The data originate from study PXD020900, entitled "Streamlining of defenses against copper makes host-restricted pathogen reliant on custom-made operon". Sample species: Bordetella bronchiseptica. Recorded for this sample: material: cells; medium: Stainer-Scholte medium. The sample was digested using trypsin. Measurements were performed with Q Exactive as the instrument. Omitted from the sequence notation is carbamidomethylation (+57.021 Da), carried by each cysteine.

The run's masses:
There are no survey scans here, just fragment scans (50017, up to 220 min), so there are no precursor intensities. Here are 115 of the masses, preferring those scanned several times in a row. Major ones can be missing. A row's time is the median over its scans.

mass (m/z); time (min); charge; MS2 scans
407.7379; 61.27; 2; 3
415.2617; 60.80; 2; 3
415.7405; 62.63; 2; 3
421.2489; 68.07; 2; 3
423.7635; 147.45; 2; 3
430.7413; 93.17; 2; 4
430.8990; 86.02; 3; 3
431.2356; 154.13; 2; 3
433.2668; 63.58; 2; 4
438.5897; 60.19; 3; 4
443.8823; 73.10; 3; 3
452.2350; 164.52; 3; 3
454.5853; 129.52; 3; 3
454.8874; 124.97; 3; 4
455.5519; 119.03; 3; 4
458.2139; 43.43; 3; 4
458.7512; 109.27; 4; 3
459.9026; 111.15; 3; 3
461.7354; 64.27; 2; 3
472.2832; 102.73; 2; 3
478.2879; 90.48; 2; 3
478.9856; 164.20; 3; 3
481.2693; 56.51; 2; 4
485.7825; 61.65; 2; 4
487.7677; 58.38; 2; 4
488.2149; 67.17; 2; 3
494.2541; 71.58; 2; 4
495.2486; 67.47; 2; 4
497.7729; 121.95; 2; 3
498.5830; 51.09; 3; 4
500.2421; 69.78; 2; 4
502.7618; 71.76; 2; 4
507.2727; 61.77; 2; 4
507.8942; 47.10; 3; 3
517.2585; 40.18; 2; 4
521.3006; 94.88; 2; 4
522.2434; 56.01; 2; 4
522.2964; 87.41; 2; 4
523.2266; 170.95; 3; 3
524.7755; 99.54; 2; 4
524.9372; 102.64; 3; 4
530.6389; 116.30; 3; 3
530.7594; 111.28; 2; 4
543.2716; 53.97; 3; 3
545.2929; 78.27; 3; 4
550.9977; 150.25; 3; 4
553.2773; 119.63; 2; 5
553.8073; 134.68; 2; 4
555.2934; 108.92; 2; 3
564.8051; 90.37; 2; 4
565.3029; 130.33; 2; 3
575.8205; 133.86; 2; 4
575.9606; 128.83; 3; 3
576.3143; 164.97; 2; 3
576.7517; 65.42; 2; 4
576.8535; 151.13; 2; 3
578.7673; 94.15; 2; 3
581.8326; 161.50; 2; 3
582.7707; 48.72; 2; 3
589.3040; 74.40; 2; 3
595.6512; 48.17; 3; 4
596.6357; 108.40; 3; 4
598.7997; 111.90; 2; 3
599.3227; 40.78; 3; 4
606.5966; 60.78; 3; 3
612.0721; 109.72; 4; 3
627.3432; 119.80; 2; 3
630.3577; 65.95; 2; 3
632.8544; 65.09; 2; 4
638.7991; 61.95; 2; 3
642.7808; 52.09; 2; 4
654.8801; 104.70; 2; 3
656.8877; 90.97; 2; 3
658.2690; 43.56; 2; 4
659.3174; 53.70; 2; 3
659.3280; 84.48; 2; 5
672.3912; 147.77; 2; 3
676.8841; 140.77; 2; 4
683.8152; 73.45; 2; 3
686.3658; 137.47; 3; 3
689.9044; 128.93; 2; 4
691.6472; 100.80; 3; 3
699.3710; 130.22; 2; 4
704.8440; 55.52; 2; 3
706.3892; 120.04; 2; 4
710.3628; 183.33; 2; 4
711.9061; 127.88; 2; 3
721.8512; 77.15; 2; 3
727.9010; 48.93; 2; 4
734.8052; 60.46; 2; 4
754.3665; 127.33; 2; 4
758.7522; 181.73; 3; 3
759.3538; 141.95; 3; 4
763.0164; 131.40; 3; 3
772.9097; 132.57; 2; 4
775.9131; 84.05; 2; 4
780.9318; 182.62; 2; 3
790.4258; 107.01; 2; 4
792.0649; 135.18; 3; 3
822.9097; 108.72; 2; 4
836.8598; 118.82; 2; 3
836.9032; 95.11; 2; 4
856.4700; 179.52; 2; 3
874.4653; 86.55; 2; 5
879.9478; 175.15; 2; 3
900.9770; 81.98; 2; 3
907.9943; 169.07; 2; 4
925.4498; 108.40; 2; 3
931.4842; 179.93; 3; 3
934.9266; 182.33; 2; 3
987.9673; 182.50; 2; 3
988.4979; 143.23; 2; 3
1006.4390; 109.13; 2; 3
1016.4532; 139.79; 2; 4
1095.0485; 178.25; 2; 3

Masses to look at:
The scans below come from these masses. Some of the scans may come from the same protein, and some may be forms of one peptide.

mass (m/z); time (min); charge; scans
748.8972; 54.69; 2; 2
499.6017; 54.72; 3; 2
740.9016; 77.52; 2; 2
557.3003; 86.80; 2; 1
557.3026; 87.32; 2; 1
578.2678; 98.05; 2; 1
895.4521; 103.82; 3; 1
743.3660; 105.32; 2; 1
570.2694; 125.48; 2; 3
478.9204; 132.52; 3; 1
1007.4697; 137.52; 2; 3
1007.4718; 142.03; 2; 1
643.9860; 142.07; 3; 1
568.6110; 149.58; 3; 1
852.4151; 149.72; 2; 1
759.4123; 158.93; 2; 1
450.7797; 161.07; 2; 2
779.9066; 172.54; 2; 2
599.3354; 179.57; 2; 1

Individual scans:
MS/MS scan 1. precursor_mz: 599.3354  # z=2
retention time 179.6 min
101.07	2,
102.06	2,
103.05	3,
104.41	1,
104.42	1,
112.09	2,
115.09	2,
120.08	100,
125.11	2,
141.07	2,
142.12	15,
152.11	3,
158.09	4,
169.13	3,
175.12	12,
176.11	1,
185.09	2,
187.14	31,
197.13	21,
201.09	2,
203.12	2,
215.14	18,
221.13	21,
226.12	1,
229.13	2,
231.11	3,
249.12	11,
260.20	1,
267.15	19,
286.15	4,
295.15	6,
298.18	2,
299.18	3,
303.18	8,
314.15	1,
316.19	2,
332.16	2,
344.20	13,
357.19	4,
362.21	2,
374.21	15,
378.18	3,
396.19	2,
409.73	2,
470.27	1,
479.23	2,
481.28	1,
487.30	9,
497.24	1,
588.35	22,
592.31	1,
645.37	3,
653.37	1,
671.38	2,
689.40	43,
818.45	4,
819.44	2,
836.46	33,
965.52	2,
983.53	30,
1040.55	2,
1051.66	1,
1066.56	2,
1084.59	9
Sequence: ITFFTTIAGAR (99%)
Peak annotations:
immonium R-NH3: 112.09
immonium F: 120.08
y1-NH3: 158.09
y1: 175.12
a2: 187.14
b2-H2O: 197.13
b2: 215.14
internal TF-CO: 221.13
y2-NH3: 229.13
internal TF-H2O: 231.11
internal TF: 249.12
internal FF-CO: 267.15
y3-NH3: 286.15
internal FF: 295.15
internal TTI-H2O: 298.18
y3: 303.18
internal TTI: 316.19
b3-H2O: 344.20
y4-NH3: 357.19
b3: 362.21
y4: 374.21
internal TFF-H2O: 378.18
internal TFF: 396.19
y8-H2O^2: 409.73
y5-NH3: 470.27
y5: 487.30
internal TFFT: 497.24
y6: 588.35
b5-H2O: 592.31
y7-H2O: 671.38
y7: 689.40
y8-H2O: 818.45
y8-NH3: 819.44
y8: 836.46
y9-H2O: 965.52
y9: 983.53
y10-H2O: 1066.56
y10: 1084.59

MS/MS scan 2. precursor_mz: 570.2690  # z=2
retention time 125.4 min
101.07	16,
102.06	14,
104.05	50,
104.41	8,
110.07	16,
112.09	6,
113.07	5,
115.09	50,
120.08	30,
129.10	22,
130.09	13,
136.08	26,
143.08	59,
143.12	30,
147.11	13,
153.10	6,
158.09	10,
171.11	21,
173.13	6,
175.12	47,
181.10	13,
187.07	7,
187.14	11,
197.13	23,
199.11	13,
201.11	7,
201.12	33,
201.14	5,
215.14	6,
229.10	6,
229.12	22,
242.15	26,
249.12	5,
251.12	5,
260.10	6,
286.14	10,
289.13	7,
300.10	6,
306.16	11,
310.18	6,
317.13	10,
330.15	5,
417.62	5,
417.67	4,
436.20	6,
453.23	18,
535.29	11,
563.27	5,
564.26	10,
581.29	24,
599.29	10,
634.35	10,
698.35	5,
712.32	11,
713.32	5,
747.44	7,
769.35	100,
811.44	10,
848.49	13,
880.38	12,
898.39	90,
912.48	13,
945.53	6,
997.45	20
Sequence: AAVEGMQFMR (99%)
Peak annotations:
immonium Q: 101.07
immonium E: 102.06
immonium M: 104.05
immonium R-NH3: 112.09
a2: 115.09
immonium F: 120.08
b2: 143.08
internal AV-CO: 143.12
y1-NH3: 158.09
internal AV: 171.11
y1: 175.12
internal EG: 187.07
internal VE-CO: 201.12
internal VE: 229.12
b3: 242.15
internal MQ: 260.10
internal VEG: 286.14
y2-NH3: 289.13
y2: 306.16
internal GMQ: 317.13
y3-NH3: 436.20
y3: 453.23
y4-H2O: 563.27
y4-NH3: 564.26
y4: 581.29
y5: 712.32
y6: 769.35
y7-H2O: 880.38
y7: 898.39
y8: 997.45
Likely interfering peptide: MPTLVAM[+15.9949]AYK, 2+, precursor 570.79. Ions: y1 147.11, b2 229.10, y2 310.18, b3 330.15, y5 599.29, y6 698.35, y7 811.44, y8 912.48

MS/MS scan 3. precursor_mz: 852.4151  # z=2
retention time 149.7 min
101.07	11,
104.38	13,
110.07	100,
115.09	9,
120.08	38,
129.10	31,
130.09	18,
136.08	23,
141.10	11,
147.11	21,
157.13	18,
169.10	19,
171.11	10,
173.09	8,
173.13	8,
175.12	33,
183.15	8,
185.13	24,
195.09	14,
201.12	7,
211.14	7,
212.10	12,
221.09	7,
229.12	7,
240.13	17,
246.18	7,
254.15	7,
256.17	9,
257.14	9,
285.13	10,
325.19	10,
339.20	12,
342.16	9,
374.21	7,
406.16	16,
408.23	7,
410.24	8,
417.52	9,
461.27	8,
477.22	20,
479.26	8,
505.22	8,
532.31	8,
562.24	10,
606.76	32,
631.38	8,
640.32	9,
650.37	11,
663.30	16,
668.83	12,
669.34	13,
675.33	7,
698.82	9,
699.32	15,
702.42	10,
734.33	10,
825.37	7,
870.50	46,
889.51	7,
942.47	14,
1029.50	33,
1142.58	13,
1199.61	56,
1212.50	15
Sequence: YGFHGLSYEYIAQR (99%)
Peak annotations:
immonium Q: 101.07
immonium H: 110.07
immonium F: 120.08
immonium Y: 136.08
y1: 175.12
b2: 221.09
internal GFH: 342.16
y3: 374.21
a4: 477.22
b4: 505.22
b5: 562.24
y5: 650.37
y11^2: 668.83
b6: 675.33
y7: 942.47
y8: 1029.50
y9: 1142.58
y10: 1199.61

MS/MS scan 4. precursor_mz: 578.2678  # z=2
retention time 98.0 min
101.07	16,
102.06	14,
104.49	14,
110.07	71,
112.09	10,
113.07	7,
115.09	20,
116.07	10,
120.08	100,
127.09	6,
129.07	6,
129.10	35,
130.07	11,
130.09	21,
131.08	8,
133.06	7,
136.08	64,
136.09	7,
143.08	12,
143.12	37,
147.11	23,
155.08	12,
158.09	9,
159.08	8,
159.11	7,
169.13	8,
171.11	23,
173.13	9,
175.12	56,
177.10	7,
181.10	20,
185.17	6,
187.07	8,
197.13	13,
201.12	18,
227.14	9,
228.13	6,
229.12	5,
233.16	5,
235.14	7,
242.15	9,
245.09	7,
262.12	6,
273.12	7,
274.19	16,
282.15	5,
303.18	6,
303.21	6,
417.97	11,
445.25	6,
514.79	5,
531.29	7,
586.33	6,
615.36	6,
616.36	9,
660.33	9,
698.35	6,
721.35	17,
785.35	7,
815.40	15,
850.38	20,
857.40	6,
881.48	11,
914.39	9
Relative to scan 2, the neutral mass is about 16.00 Da heavier. The peaks in common include that scan's b2, b3 and y1. Shifted by that mass: that scan's y6 to 785.35, y7 to 914.39.
Sequence: AAVEGM[+15.9949]QFMR (80%); alternatively AAVEGMQFM[+15.9949]R (15%)
Peak annotations under the best match:
immonium Q: 101.07
immonium E: 102.06
immonium R-NH3: 112.09
a2: 115.09
immonium F: 120.08
b2: 143.08
y1-NH3: 158.09
y1: 175.12
b3: 242.15
y6-CH4SO: 721.35
y6: 785.35
b8: 850.38
y7: 914.39

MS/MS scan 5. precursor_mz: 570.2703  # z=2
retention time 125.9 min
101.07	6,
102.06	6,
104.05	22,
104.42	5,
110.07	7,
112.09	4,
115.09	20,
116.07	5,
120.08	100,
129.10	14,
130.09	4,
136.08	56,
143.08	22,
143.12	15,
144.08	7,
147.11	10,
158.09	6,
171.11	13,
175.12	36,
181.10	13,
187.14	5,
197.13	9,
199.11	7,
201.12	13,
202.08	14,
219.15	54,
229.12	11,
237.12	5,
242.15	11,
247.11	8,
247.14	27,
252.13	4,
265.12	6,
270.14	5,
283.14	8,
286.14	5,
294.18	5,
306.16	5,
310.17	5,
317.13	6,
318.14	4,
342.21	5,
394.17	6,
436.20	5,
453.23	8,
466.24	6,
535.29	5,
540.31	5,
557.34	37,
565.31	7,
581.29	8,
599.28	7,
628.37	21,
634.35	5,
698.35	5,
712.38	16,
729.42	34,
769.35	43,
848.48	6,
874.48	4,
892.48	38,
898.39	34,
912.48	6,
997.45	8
Same precursor as scan 2. Recurring here: scan 2's b3, y1, y2, y3, y4, y6, y7 and y8.
Sequence: AAVEGMQFMR (99%)
Peak annotations:
immonium Q: 101.07
immonium E: 102.06
immonium M: 104.05
immonium R-NH3: 112.09
a2: 115.09
immonium F: 120.08
b2: 143.08
y1-NH3: 158.09
y1: 175.12
b3: 242.15
internal VEG: 286.14
y2: 306.16
internal GMQ: 317.13
y3-NH3: 436.20
y3: 453.23
y4: 581.29
y6: 769.35
y7: 898.39
y8: 997.45

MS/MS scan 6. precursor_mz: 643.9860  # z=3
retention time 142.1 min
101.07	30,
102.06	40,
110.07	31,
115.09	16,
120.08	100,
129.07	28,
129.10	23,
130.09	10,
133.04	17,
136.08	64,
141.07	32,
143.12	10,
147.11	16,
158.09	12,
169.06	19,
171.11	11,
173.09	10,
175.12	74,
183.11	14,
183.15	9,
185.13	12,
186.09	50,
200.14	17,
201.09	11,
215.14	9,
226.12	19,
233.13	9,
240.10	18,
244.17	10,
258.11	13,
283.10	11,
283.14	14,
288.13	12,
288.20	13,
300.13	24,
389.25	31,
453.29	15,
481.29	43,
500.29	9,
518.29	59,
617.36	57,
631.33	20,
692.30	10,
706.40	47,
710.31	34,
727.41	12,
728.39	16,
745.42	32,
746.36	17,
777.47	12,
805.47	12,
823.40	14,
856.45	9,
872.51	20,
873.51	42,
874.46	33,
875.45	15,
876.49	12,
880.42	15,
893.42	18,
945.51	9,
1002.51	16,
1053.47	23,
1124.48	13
Sequence: RPNIPQVACFDTAFHR with an M+1 precursor (90%)
Peak annotations:
immonium Q: 101.07
immonium H: 110.07
immonium F: 120.08
immonium C(cam): 133.04
y1-NH3: 158.09
y1: 175.12
a4: 453.29
b4: 481.29
y5: 631.33
b6: 706.40
y6: 746.36
a7: 777.47
b7: 805.47
b8: 876.49
y7: 893.42
y8: 1053.47
y9: 1124.48

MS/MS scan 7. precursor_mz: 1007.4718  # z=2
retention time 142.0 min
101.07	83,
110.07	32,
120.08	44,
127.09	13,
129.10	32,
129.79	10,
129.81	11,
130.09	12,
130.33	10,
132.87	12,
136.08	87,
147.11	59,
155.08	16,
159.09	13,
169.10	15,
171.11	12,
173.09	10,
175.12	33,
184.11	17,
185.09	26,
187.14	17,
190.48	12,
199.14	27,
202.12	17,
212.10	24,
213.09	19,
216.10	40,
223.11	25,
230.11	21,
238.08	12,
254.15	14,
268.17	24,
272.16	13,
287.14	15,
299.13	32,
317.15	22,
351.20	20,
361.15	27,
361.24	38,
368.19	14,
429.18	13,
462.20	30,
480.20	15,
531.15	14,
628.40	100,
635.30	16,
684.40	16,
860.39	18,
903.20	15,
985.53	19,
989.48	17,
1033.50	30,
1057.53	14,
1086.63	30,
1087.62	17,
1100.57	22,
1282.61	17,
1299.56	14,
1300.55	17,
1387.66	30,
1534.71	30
Sequence: no confident match

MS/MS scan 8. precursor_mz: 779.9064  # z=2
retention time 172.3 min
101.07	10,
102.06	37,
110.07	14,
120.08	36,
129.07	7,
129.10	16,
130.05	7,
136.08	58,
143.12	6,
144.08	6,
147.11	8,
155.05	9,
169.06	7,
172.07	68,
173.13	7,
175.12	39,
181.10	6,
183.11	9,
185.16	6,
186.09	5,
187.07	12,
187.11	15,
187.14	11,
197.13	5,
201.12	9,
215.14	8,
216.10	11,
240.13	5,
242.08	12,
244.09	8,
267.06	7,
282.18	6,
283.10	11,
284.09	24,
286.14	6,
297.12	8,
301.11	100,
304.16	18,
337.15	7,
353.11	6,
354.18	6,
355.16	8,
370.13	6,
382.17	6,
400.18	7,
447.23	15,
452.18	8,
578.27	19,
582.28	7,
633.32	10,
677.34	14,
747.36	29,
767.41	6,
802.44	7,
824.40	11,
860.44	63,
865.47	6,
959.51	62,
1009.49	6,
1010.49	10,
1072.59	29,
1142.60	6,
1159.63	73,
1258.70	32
Sequence: NGEVSLVINTVEER (99%)
Peak annotations:
immonium E: 102.06
a2: 144.08
b2-NH3: 155.05
internal GE-H2O: 169.06
b2: 172.07
internal SL-CO: 173.13
y1: 175.12
internal SL-H2O: 183.11
internal GE: 187.07
internal VS: 187.11
internal SL: 201.12
internal NT: 216.10
b3-H2O: 283.10
b3-NH3: 284.09
internal GEV: 286.14
b3: 301.11
y2: 304.16
b4-H2O: 382.17
b4: 400.18
b6-H2O: 582.28
y5: 633.32
y6: 747.36
y7: 860.44
y8: 959.51
y9: 1072.59
y10-NH3: 1142.60
y10: 1159.63
y11: 1258.70

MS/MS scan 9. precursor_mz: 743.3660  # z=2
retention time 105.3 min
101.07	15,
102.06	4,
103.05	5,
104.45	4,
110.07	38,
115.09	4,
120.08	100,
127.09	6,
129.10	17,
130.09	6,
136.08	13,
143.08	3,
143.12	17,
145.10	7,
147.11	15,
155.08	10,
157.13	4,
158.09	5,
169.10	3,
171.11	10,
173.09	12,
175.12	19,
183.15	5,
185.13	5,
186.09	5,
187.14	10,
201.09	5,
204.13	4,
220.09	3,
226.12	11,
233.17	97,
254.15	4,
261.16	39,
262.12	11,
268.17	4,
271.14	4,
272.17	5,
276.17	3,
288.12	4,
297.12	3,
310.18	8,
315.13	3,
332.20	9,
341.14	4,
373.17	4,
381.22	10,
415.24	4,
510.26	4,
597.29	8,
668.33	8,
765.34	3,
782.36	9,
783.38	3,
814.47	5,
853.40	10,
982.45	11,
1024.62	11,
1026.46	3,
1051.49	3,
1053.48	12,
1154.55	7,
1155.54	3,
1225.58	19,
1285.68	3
Sequence: FIATAEANASEAYK (99%)
Peak annotations:
immonium E: 102.06
immonium F: 120.08
y1-H2O: 129.10
y1-NH3: 130.09
immonium Y: 136.08
internal AT-CO: 145.10
y1: 147.11
internal AT-H2O: 155.08
internal IA-CO: 157.13
internal AN-CO: 158.09
internal AT: 173.09
internal IA: 185.13
internal AN: 186.09
internal AE: 201.09
a2: 233.17
b2: 261.16
internal ASE: 288.12
internal EAN-H2O: 297.12
y2: 310.18
internal EAN: 315.13
b3: 332.20
internal ATAE: 373.17
y3: 381.22
b4-H2O: 415.24
y4: 510.26
y5: 597.29
y6: 668.33
y7-NH3: 765.34
y7: 782.36
y8: 853.40
y9: 982.45
y10: 1053.48
y11: 1154.55
y12: 1225.58

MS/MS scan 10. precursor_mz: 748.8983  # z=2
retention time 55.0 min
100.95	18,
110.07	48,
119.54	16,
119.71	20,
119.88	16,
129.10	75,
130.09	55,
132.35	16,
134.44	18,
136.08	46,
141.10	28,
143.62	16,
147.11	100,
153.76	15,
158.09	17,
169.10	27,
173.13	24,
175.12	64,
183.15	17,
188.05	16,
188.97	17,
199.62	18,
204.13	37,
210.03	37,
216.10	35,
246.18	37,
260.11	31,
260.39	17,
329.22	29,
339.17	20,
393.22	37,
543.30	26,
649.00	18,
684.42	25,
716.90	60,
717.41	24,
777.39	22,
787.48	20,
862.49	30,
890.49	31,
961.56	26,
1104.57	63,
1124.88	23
Sequence: VTEGRPHIVDM[+15.9949]VK (99%)
Peak annotations:
immonium H: 110.07
y1-H2O: 129.10
y1-NH3: 130.09
y1: 147.11
a2: 173.13
y2: 246.18
y3-CH4SO: 329.22
y3: 393.22
b5: 543.30
parent-CH4SO^2: 716.90
b7: 777.39
a8: 862.49
b8: 890.49
b10: 1104.57

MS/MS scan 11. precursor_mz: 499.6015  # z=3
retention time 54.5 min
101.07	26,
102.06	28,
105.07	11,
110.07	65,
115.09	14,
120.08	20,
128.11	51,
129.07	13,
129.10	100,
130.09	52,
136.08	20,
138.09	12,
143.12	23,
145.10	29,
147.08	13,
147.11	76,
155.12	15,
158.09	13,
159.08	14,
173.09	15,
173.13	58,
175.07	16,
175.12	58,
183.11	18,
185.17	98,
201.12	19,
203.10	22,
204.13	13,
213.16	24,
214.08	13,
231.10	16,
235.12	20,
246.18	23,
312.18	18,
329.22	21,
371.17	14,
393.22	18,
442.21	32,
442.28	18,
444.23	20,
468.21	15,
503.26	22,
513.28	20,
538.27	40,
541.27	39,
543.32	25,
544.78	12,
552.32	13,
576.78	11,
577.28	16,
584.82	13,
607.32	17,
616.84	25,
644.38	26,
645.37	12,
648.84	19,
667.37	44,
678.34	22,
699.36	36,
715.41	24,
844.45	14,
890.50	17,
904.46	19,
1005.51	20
Same neutral mass as scan 10, in a different charge state and at about the same time. Shared peaks include scan 10's y1, y2 and y3.
Sequence: VTEGRPHIVDM[+15.9949]VK (95%)
Peak annotations:
immonium E: 102.06
immonium H: 110.07
y1-H2O: 129.10
y1-NH3: 130.09
y1: 147.11
a2: 173.13
b2-H2O: 183.11
b2: 201.12
y2: 246.18
y3-CH4SO: 329.22
y3: 393.22
y5: 607.32
y11-CH4SO^2: 616.84
y11^2: 648.84
y12-CH4SO^2: 667.37
y12^2: 699.36

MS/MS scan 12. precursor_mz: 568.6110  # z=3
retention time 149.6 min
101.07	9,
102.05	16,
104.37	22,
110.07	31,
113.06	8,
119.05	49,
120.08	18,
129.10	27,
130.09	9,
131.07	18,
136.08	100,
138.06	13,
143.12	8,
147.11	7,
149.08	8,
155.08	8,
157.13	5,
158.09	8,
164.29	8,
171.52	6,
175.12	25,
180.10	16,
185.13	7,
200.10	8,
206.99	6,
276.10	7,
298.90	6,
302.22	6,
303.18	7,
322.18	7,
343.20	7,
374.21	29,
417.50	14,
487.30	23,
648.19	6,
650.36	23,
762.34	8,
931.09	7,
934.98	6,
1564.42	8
The same neutral mass as scan 3, in a different charge state and at about the same time. Recurring here: scan 3's y1, y3 and y5.
Sequence: YGFHGLSYEYIAQR (90%)
Peak annotations:
immonium Q: 101.07
immonium E: 102.05
immonium H: 110.07
immonium F: 120.08
immonium Y: 136.08
internal IA-CO: 157.13
y1-NH3: 158.09
y1: 175.12
internal IA: 185.13
internal AQ: 200.10
y2: 303.18
y3: 374.21
y4: 487.30
y5: 650.36

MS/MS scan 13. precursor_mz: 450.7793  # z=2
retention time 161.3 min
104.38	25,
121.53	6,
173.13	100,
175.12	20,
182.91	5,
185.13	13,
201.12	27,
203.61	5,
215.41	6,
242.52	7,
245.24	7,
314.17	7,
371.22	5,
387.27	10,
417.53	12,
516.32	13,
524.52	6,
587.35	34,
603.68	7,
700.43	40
Sequence: SLALEIVR (98%)
Peak annotations:
a2: 173.13
y1: 175.12
internal LA: 185.13
b2: 201.12
internal ALE: 314.17
y3: 387.27
y4: 516.32
y6: 700.43

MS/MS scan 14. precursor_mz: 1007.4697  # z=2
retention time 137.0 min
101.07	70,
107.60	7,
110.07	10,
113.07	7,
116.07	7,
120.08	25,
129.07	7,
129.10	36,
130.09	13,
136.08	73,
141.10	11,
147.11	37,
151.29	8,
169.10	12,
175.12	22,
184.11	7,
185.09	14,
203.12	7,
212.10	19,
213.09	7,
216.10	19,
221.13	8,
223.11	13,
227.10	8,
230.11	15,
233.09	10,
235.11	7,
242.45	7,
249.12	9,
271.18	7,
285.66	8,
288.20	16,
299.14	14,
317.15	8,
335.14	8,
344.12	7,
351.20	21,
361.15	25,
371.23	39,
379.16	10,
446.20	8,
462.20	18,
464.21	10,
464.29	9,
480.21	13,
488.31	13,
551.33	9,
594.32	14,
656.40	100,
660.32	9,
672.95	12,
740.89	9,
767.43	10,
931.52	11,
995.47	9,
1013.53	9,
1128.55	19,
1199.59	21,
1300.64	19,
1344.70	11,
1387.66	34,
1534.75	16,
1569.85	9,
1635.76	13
Sequence: unknown

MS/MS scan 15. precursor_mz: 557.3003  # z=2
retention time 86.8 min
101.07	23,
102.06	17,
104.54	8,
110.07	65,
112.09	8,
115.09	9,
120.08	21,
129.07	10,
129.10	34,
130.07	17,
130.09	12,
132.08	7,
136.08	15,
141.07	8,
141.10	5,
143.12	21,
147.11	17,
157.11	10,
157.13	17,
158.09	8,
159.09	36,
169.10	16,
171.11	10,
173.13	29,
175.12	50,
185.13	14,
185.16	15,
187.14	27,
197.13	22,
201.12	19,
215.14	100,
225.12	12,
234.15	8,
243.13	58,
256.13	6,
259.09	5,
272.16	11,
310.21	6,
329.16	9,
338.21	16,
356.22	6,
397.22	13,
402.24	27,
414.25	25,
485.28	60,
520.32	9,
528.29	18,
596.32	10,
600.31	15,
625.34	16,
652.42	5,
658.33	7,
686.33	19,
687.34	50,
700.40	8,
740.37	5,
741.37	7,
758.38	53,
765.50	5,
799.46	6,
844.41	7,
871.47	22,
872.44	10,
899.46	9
Sequence: ELLASDAPAAR (99%)
Peak annotations:
a1: 102.06
immonium R-NH3: 112.09
internal AP-CO: 141.10
y1-H2O: 157.11
internal LA-CO: 157.13
y1-NH3: 158.09
internal AP: 169.10
y1: 175.12
internal LA: 185.13
a2: 215.14
b2-H2O: 225.12
b2: 243.13
internal LAS: 272.16
b3-H2O: 338.21
b3: 356.22
y4-NH3: 397.22
y4: 414.25
y5: 485.28
y6: 600.31
y7: 687.34
y8-H2O: 740.37
y8: 758.38
y9: 871.47
Likely interfering peptide: RGDQTQWVAVQPASK, 3+, precursor 557.63. Ions: y1 147.11, y2 234.15, b3 329.16, y4 402.24, b6 686.33, y7 700.40, y8 799.46

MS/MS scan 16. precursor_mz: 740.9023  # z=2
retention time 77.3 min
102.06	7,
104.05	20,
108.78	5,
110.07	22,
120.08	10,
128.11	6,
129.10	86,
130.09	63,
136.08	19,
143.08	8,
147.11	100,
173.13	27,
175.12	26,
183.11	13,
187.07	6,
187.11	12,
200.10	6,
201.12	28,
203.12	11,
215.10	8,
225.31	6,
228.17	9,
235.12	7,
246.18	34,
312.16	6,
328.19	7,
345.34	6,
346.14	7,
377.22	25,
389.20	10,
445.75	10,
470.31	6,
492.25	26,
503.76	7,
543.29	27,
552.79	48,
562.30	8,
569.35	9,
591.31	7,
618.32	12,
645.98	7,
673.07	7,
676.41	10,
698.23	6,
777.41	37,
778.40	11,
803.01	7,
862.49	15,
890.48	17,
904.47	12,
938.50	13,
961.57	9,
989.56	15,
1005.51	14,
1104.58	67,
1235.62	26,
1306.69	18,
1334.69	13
Against scan 10, this peptide measures about 15.99 Da lighter. Recurring here: that scan's b5, b7, b8, b10, y1 and y2. Shifted by that mass: scan 10's y3 to 377.22.
Sequence: VTEGRPHIVDMVK (99%)
Peak annotations:
immonium E: 102.06
immonium M: 104.05
immonium H: 110.07
y1-H2O: 129.10
y1-NH3: 130.09
y1: 147.11
a2: 173.13
b2-H2O: 183.11
internal EG: 187.07
internal VD-CO: 187.11
b2: 201.12
internal VD: 215.10
y2-H2O: 228.17
internal PH: 235.12
y2: 246.18
b3-H2O: 312.16
internal IVD: 328.19
internal VDM: 346.14
y3: 377.22
b7^2: 389.20
b8^2: 445.75
y4: 492.25
b5: 543.29
b10^2: 552.79
y5: 591.31
b11^2: 618.32
b7: 777.41
a8: 862.49
b8: 890.48
y8: 938.50
b9: 989.56
b10: 1104.58
b11: 1235.62
a12: 1306.69
b12: 1334.69

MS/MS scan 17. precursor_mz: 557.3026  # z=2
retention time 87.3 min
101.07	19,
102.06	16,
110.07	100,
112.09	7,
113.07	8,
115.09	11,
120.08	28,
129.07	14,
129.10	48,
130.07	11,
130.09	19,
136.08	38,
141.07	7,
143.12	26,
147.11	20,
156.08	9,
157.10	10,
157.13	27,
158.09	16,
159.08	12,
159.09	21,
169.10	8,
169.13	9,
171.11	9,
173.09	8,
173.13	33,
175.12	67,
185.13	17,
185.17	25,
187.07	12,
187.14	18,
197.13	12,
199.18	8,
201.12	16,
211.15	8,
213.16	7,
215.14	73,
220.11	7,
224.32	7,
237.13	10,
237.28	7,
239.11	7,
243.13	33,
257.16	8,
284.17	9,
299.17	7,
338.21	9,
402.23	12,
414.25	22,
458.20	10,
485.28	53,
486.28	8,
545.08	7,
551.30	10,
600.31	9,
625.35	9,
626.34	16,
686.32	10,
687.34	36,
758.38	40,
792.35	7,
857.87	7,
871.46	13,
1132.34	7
The same precursor as scan 15. Shared peaks include that scan's b2, y1, y4, y5, y6, y7, y8 and y9.
Sequence: ELLASDAPAAR (90%)
Peak annotations:
a1: 102.06
immonium R-NH3: 112.09
y1-NH3: 158.09
y1: 175.12
a2: 215.14
b2: 243.13
b3-H2O: 338.21
y4: 414.25
y5: 485.28
y6: 600.31
y7: 687.34
y8: 758.38
y9: 871.46

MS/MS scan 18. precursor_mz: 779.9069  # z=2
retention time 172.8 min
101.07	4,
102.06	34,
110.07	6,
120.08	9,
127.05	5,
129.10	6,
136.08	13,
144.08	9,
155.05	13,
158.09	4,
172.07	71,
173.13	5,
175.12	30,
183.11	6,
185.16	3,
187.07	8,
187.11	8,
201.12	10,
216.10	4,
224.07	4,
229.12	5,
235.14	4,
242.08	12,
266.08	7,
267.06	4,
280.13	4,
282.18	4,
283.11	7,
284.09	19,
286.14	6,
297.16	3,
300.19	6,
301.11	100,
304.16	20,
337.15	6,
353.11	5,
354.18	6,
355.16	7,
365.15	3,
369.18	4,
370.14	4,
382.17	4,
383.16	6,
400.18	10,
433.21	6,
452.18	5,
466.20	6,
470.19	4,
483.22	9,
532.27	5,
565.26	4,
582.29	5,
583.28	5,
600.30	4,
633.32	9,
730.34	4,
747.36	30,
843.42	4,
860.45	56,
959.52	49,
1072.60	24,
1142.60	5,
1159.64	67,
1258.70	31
Same precursor as scan 8. The peaks in common include that scan's y2, y5, y6, y7, y8, y9, y10 and y11.
Sequence: NGEVSLVINTVEER (99%)
Peak annotations:
immonium E: 102.06
a2: 144.08
b2-NH3: 155.05
y1-NH3: 158.09
b2: 172.07
internal SL-CO: 173.13
y1: 175.12
internal SL-H2O: 183.11
internal GE: 187.07
internal VS: 187.11
internal SL: 201.12
internal NT: 216.10
internal EV: 229.12
internal VSL-H2O: 282.18
b3-H2O: 283.11
b3-NH3: 284.09
internal GEV: 286.14
internal VSL: 300.19
b3: 301.11
y2: 304.16
b4-H2O: 382.17
b4-NH3: 383.16
b4: 400.18
y3: 433.21
b5-NH3: 470.19
y4: 532.27
b6-H2O: 582.29
b6-NH3: 583.28
b6: 600.30
y5: 633.32
y6-NH3: 730.34
y6: 747.36
y7-NH3: 843.42
y7: 860.45
y8: 959.52
y9: 1072.60
y10-NH3: 1142.60
y10: 1159.64
y11: 1258.70

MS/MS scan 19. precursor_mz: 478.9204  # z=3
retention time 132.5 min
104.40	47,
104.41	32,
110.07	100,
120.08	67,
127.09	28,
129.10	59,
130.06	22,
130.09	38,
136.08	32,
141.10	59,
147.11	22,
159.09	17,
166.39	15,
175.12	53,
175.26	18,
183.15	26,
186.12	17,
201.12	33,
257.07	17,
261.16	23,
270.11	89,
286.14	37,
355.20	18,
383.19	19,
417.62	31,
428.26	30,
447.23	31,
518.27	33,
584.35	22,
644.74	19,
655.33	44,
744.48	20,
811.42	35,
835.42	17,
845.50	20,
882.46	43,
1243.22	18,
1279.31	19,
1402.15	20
Sequence: APGDLVAGVHAWGGK (99%)
Peak annotations:
immonium H: 110.07
y1-H2O: 129.10
y1-NH3: 130.09
a2: 141.10
y1: 147.11
immonium W: 159.09
y2-H2O: 186.12
y3: 261.16
internal PGD: 270.11
internal GDL: 286.14
internal PGDL: 383.19
y4: 447.23
y5: 518.27
y6: 655.33
y8: 811.42
y9: 882.46

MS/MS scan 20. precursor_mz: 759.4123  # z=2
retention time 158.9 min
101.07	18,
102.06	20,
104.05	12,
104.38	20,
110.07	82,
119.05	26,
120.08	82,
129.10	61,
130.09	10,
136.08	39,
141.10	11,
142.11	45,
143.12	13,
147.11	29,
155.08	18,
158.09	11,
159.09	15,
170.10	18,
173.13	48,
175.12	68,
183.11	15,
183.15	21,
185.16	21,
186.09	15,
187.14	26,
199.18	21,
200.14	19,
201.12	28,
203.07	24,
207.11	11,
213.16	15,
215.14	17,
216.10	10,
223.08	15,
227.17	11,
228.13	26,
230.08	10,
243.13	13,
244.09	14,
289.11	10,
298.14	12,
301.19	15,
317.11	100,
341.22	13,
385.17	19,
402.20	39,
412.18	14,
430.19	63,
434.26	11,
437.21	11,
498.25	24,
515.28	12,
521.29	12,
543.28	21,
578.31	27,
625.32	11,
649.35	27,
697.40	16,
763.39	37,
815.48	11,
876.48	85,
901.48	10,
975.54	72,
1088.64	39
Sequence: SDNLLVINAGSSSLK (99%)
Peak annotations:
y1-H2O: 129.10
y1-NH3: 130.09
y1: 147.11
b2: 203.07
internal AGS: 216.10
a3: 289.11
b3: 317.11
internal NLL: 341.22
a4: 402.20
b4-H2O: 412.18
b4: 430.19
y4: 434.26
a5: 515.28
y5: 521.29
b5: 543.28
y6: 578.31
b6-NH3: 625.32
y7: 649.35
y8: 763.39
y9: 876.48
y10: 975.54
y11: 1088.64

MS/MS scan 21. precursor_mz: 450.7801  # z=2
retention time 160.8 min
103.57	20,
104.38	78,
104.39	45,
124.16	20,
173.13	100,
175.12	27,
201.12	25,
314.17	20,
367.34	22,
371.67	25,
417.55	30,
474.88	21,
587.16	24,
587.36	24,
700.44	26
Same precursor as scan 13. The peaks in common include scan 13's b2, y1 and y6.
Sequence: SLALEIVR (90%)
Peak annotations:
a2: 173.13
y1: 175.12
b2: 201.12
internal ALE: 314.17
y6: 700.44

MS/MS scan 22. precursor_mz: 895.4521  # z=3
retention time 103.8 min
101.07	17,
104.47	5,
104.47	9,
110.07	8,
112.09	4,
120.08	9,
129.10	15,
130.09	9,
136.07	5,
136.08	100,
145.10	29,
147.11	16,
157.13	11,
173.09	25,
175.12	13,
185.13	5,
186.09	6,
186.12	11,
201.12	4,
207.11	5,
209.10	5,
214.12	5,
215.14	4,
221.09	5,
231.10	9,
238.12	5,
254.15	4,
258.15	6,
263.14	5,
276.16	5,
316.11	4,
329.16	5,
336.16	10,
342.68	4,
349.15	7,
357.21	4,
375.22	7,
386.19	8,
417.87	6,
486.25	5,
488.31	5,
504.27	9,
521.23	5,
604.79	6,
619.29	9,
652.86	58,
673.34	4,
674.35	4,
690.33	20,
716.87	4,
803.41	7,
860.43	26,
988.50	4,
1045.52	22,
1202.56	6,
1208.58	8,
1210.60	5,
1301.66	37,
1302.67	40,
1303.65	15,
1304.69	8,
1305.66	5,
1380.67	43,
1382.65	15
Sequence: no peptide assigned

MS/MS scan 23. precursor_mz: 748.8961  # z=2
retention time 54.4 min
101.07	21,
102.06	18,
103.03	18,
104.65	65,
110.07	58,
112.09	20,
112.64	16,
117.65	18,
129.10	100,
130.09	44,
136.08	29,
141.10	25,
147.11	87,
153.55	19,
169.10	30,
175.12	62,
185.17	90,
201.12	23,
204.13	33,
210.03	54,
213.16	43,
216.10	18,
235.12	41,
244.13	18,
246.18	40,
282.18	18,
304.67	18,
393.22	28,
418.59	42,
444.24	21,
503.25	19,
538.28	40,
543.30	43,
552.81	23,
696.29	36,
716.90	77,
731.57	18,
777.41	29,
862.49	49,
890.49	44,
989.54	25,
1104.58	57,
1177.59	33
Same precursor as scan 10. Shared peaks include scan 10's b5, b7, b8, b10, y1, y2 and y3.
Sequence: VTEGRPHIVDM[+15.9949]VK (99%)
Peak annotations:
immonium E: 102.06
immonium H: 110.07
immonium R-NH3: 112.09
y1-H2O: 129.10
y1-NH3: 130.09
y1: 147.11
b2: 201.12
y2: 246.18
y3: 393.22
y4-CH4SO: 444.24
b5: 543.30
parent-CH4SO^2: 716.90
b7: 777.41
a8: 862.49
b8: 890.49
b9: 989.54
b10: 1104.58

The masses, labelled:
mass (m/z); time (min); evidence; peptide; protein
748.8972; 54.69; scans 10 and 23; VTEGRPHIVDM[+15.9949]VK; carB
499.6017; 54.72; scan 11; VTEGRPHIVDM[+15.9949]VK; carB
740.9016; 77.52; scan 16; VTEGRPHIVDMVK; carB
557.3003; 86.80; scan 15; ELLASDAPAAR; ackA
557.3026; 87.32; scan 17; ELLASDAPAAR; ackA
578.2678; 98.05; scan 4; AAVEGM[+15.9949]QFMR (site uncertain); carB
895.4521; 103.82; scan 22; unknown; -
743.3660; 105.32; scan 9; FIATAEANASEAYK; Nitronate monooxygenase (A0ABR4RLJ7)
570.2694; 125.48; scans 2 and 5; AAVEGMQFMR; carB
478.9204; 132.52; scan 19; APGDLVAGVHAWGGK; Nitronate monooxygenase (A0ABR4RLJ7)
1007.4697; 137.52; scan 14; unknown; -
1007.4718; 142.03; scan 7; unknown; -
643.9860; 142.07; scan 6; RPNIPQVACFDTAFHR with an M+1 precursor; ackA
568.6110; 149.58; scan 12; YGFHGLSYEYIAQR; ackA
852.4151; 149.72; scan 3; YGFHGLSYEYIAQR; ackA
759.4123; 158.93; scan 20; SDNLLVINAGSSSLK; ackA
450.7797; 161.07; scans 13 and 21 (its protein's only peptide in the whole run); SLALEIVR; Relaxase/mobilization nuclease domain protein (A0ABR4RH77) (rests on one peptide)
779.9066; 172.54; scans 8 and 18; NGEVSLVINTVEER; carB
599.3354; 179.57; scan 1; ITFFTTIAGAR; carB

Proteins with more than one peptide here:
- Scans 1, 2, 4, 5, 8, 10, 11, 16, 18 and 23: 4 peptides of Carbamoyl phosphate synthase large chain (carB, A0ABR4R870). These scans cover residues 995-1021 and 1040-1060 of its 1080 residues.
- Scans 3, 6, 12, 15, 17 and 20: 4 peptides of Acetate kinase (ackA, A0A0H3LPJ2). These scans cover residues 2-16, 141-156, 179-192 and 286-296 of its 396 residues.
- Scans 9 and 19: 2 peptides of Nitronate monooxygenase (L490_4412, A0ABR4RLJ7). These scans cover residues 121-135 and 217-230 of its 330 residues.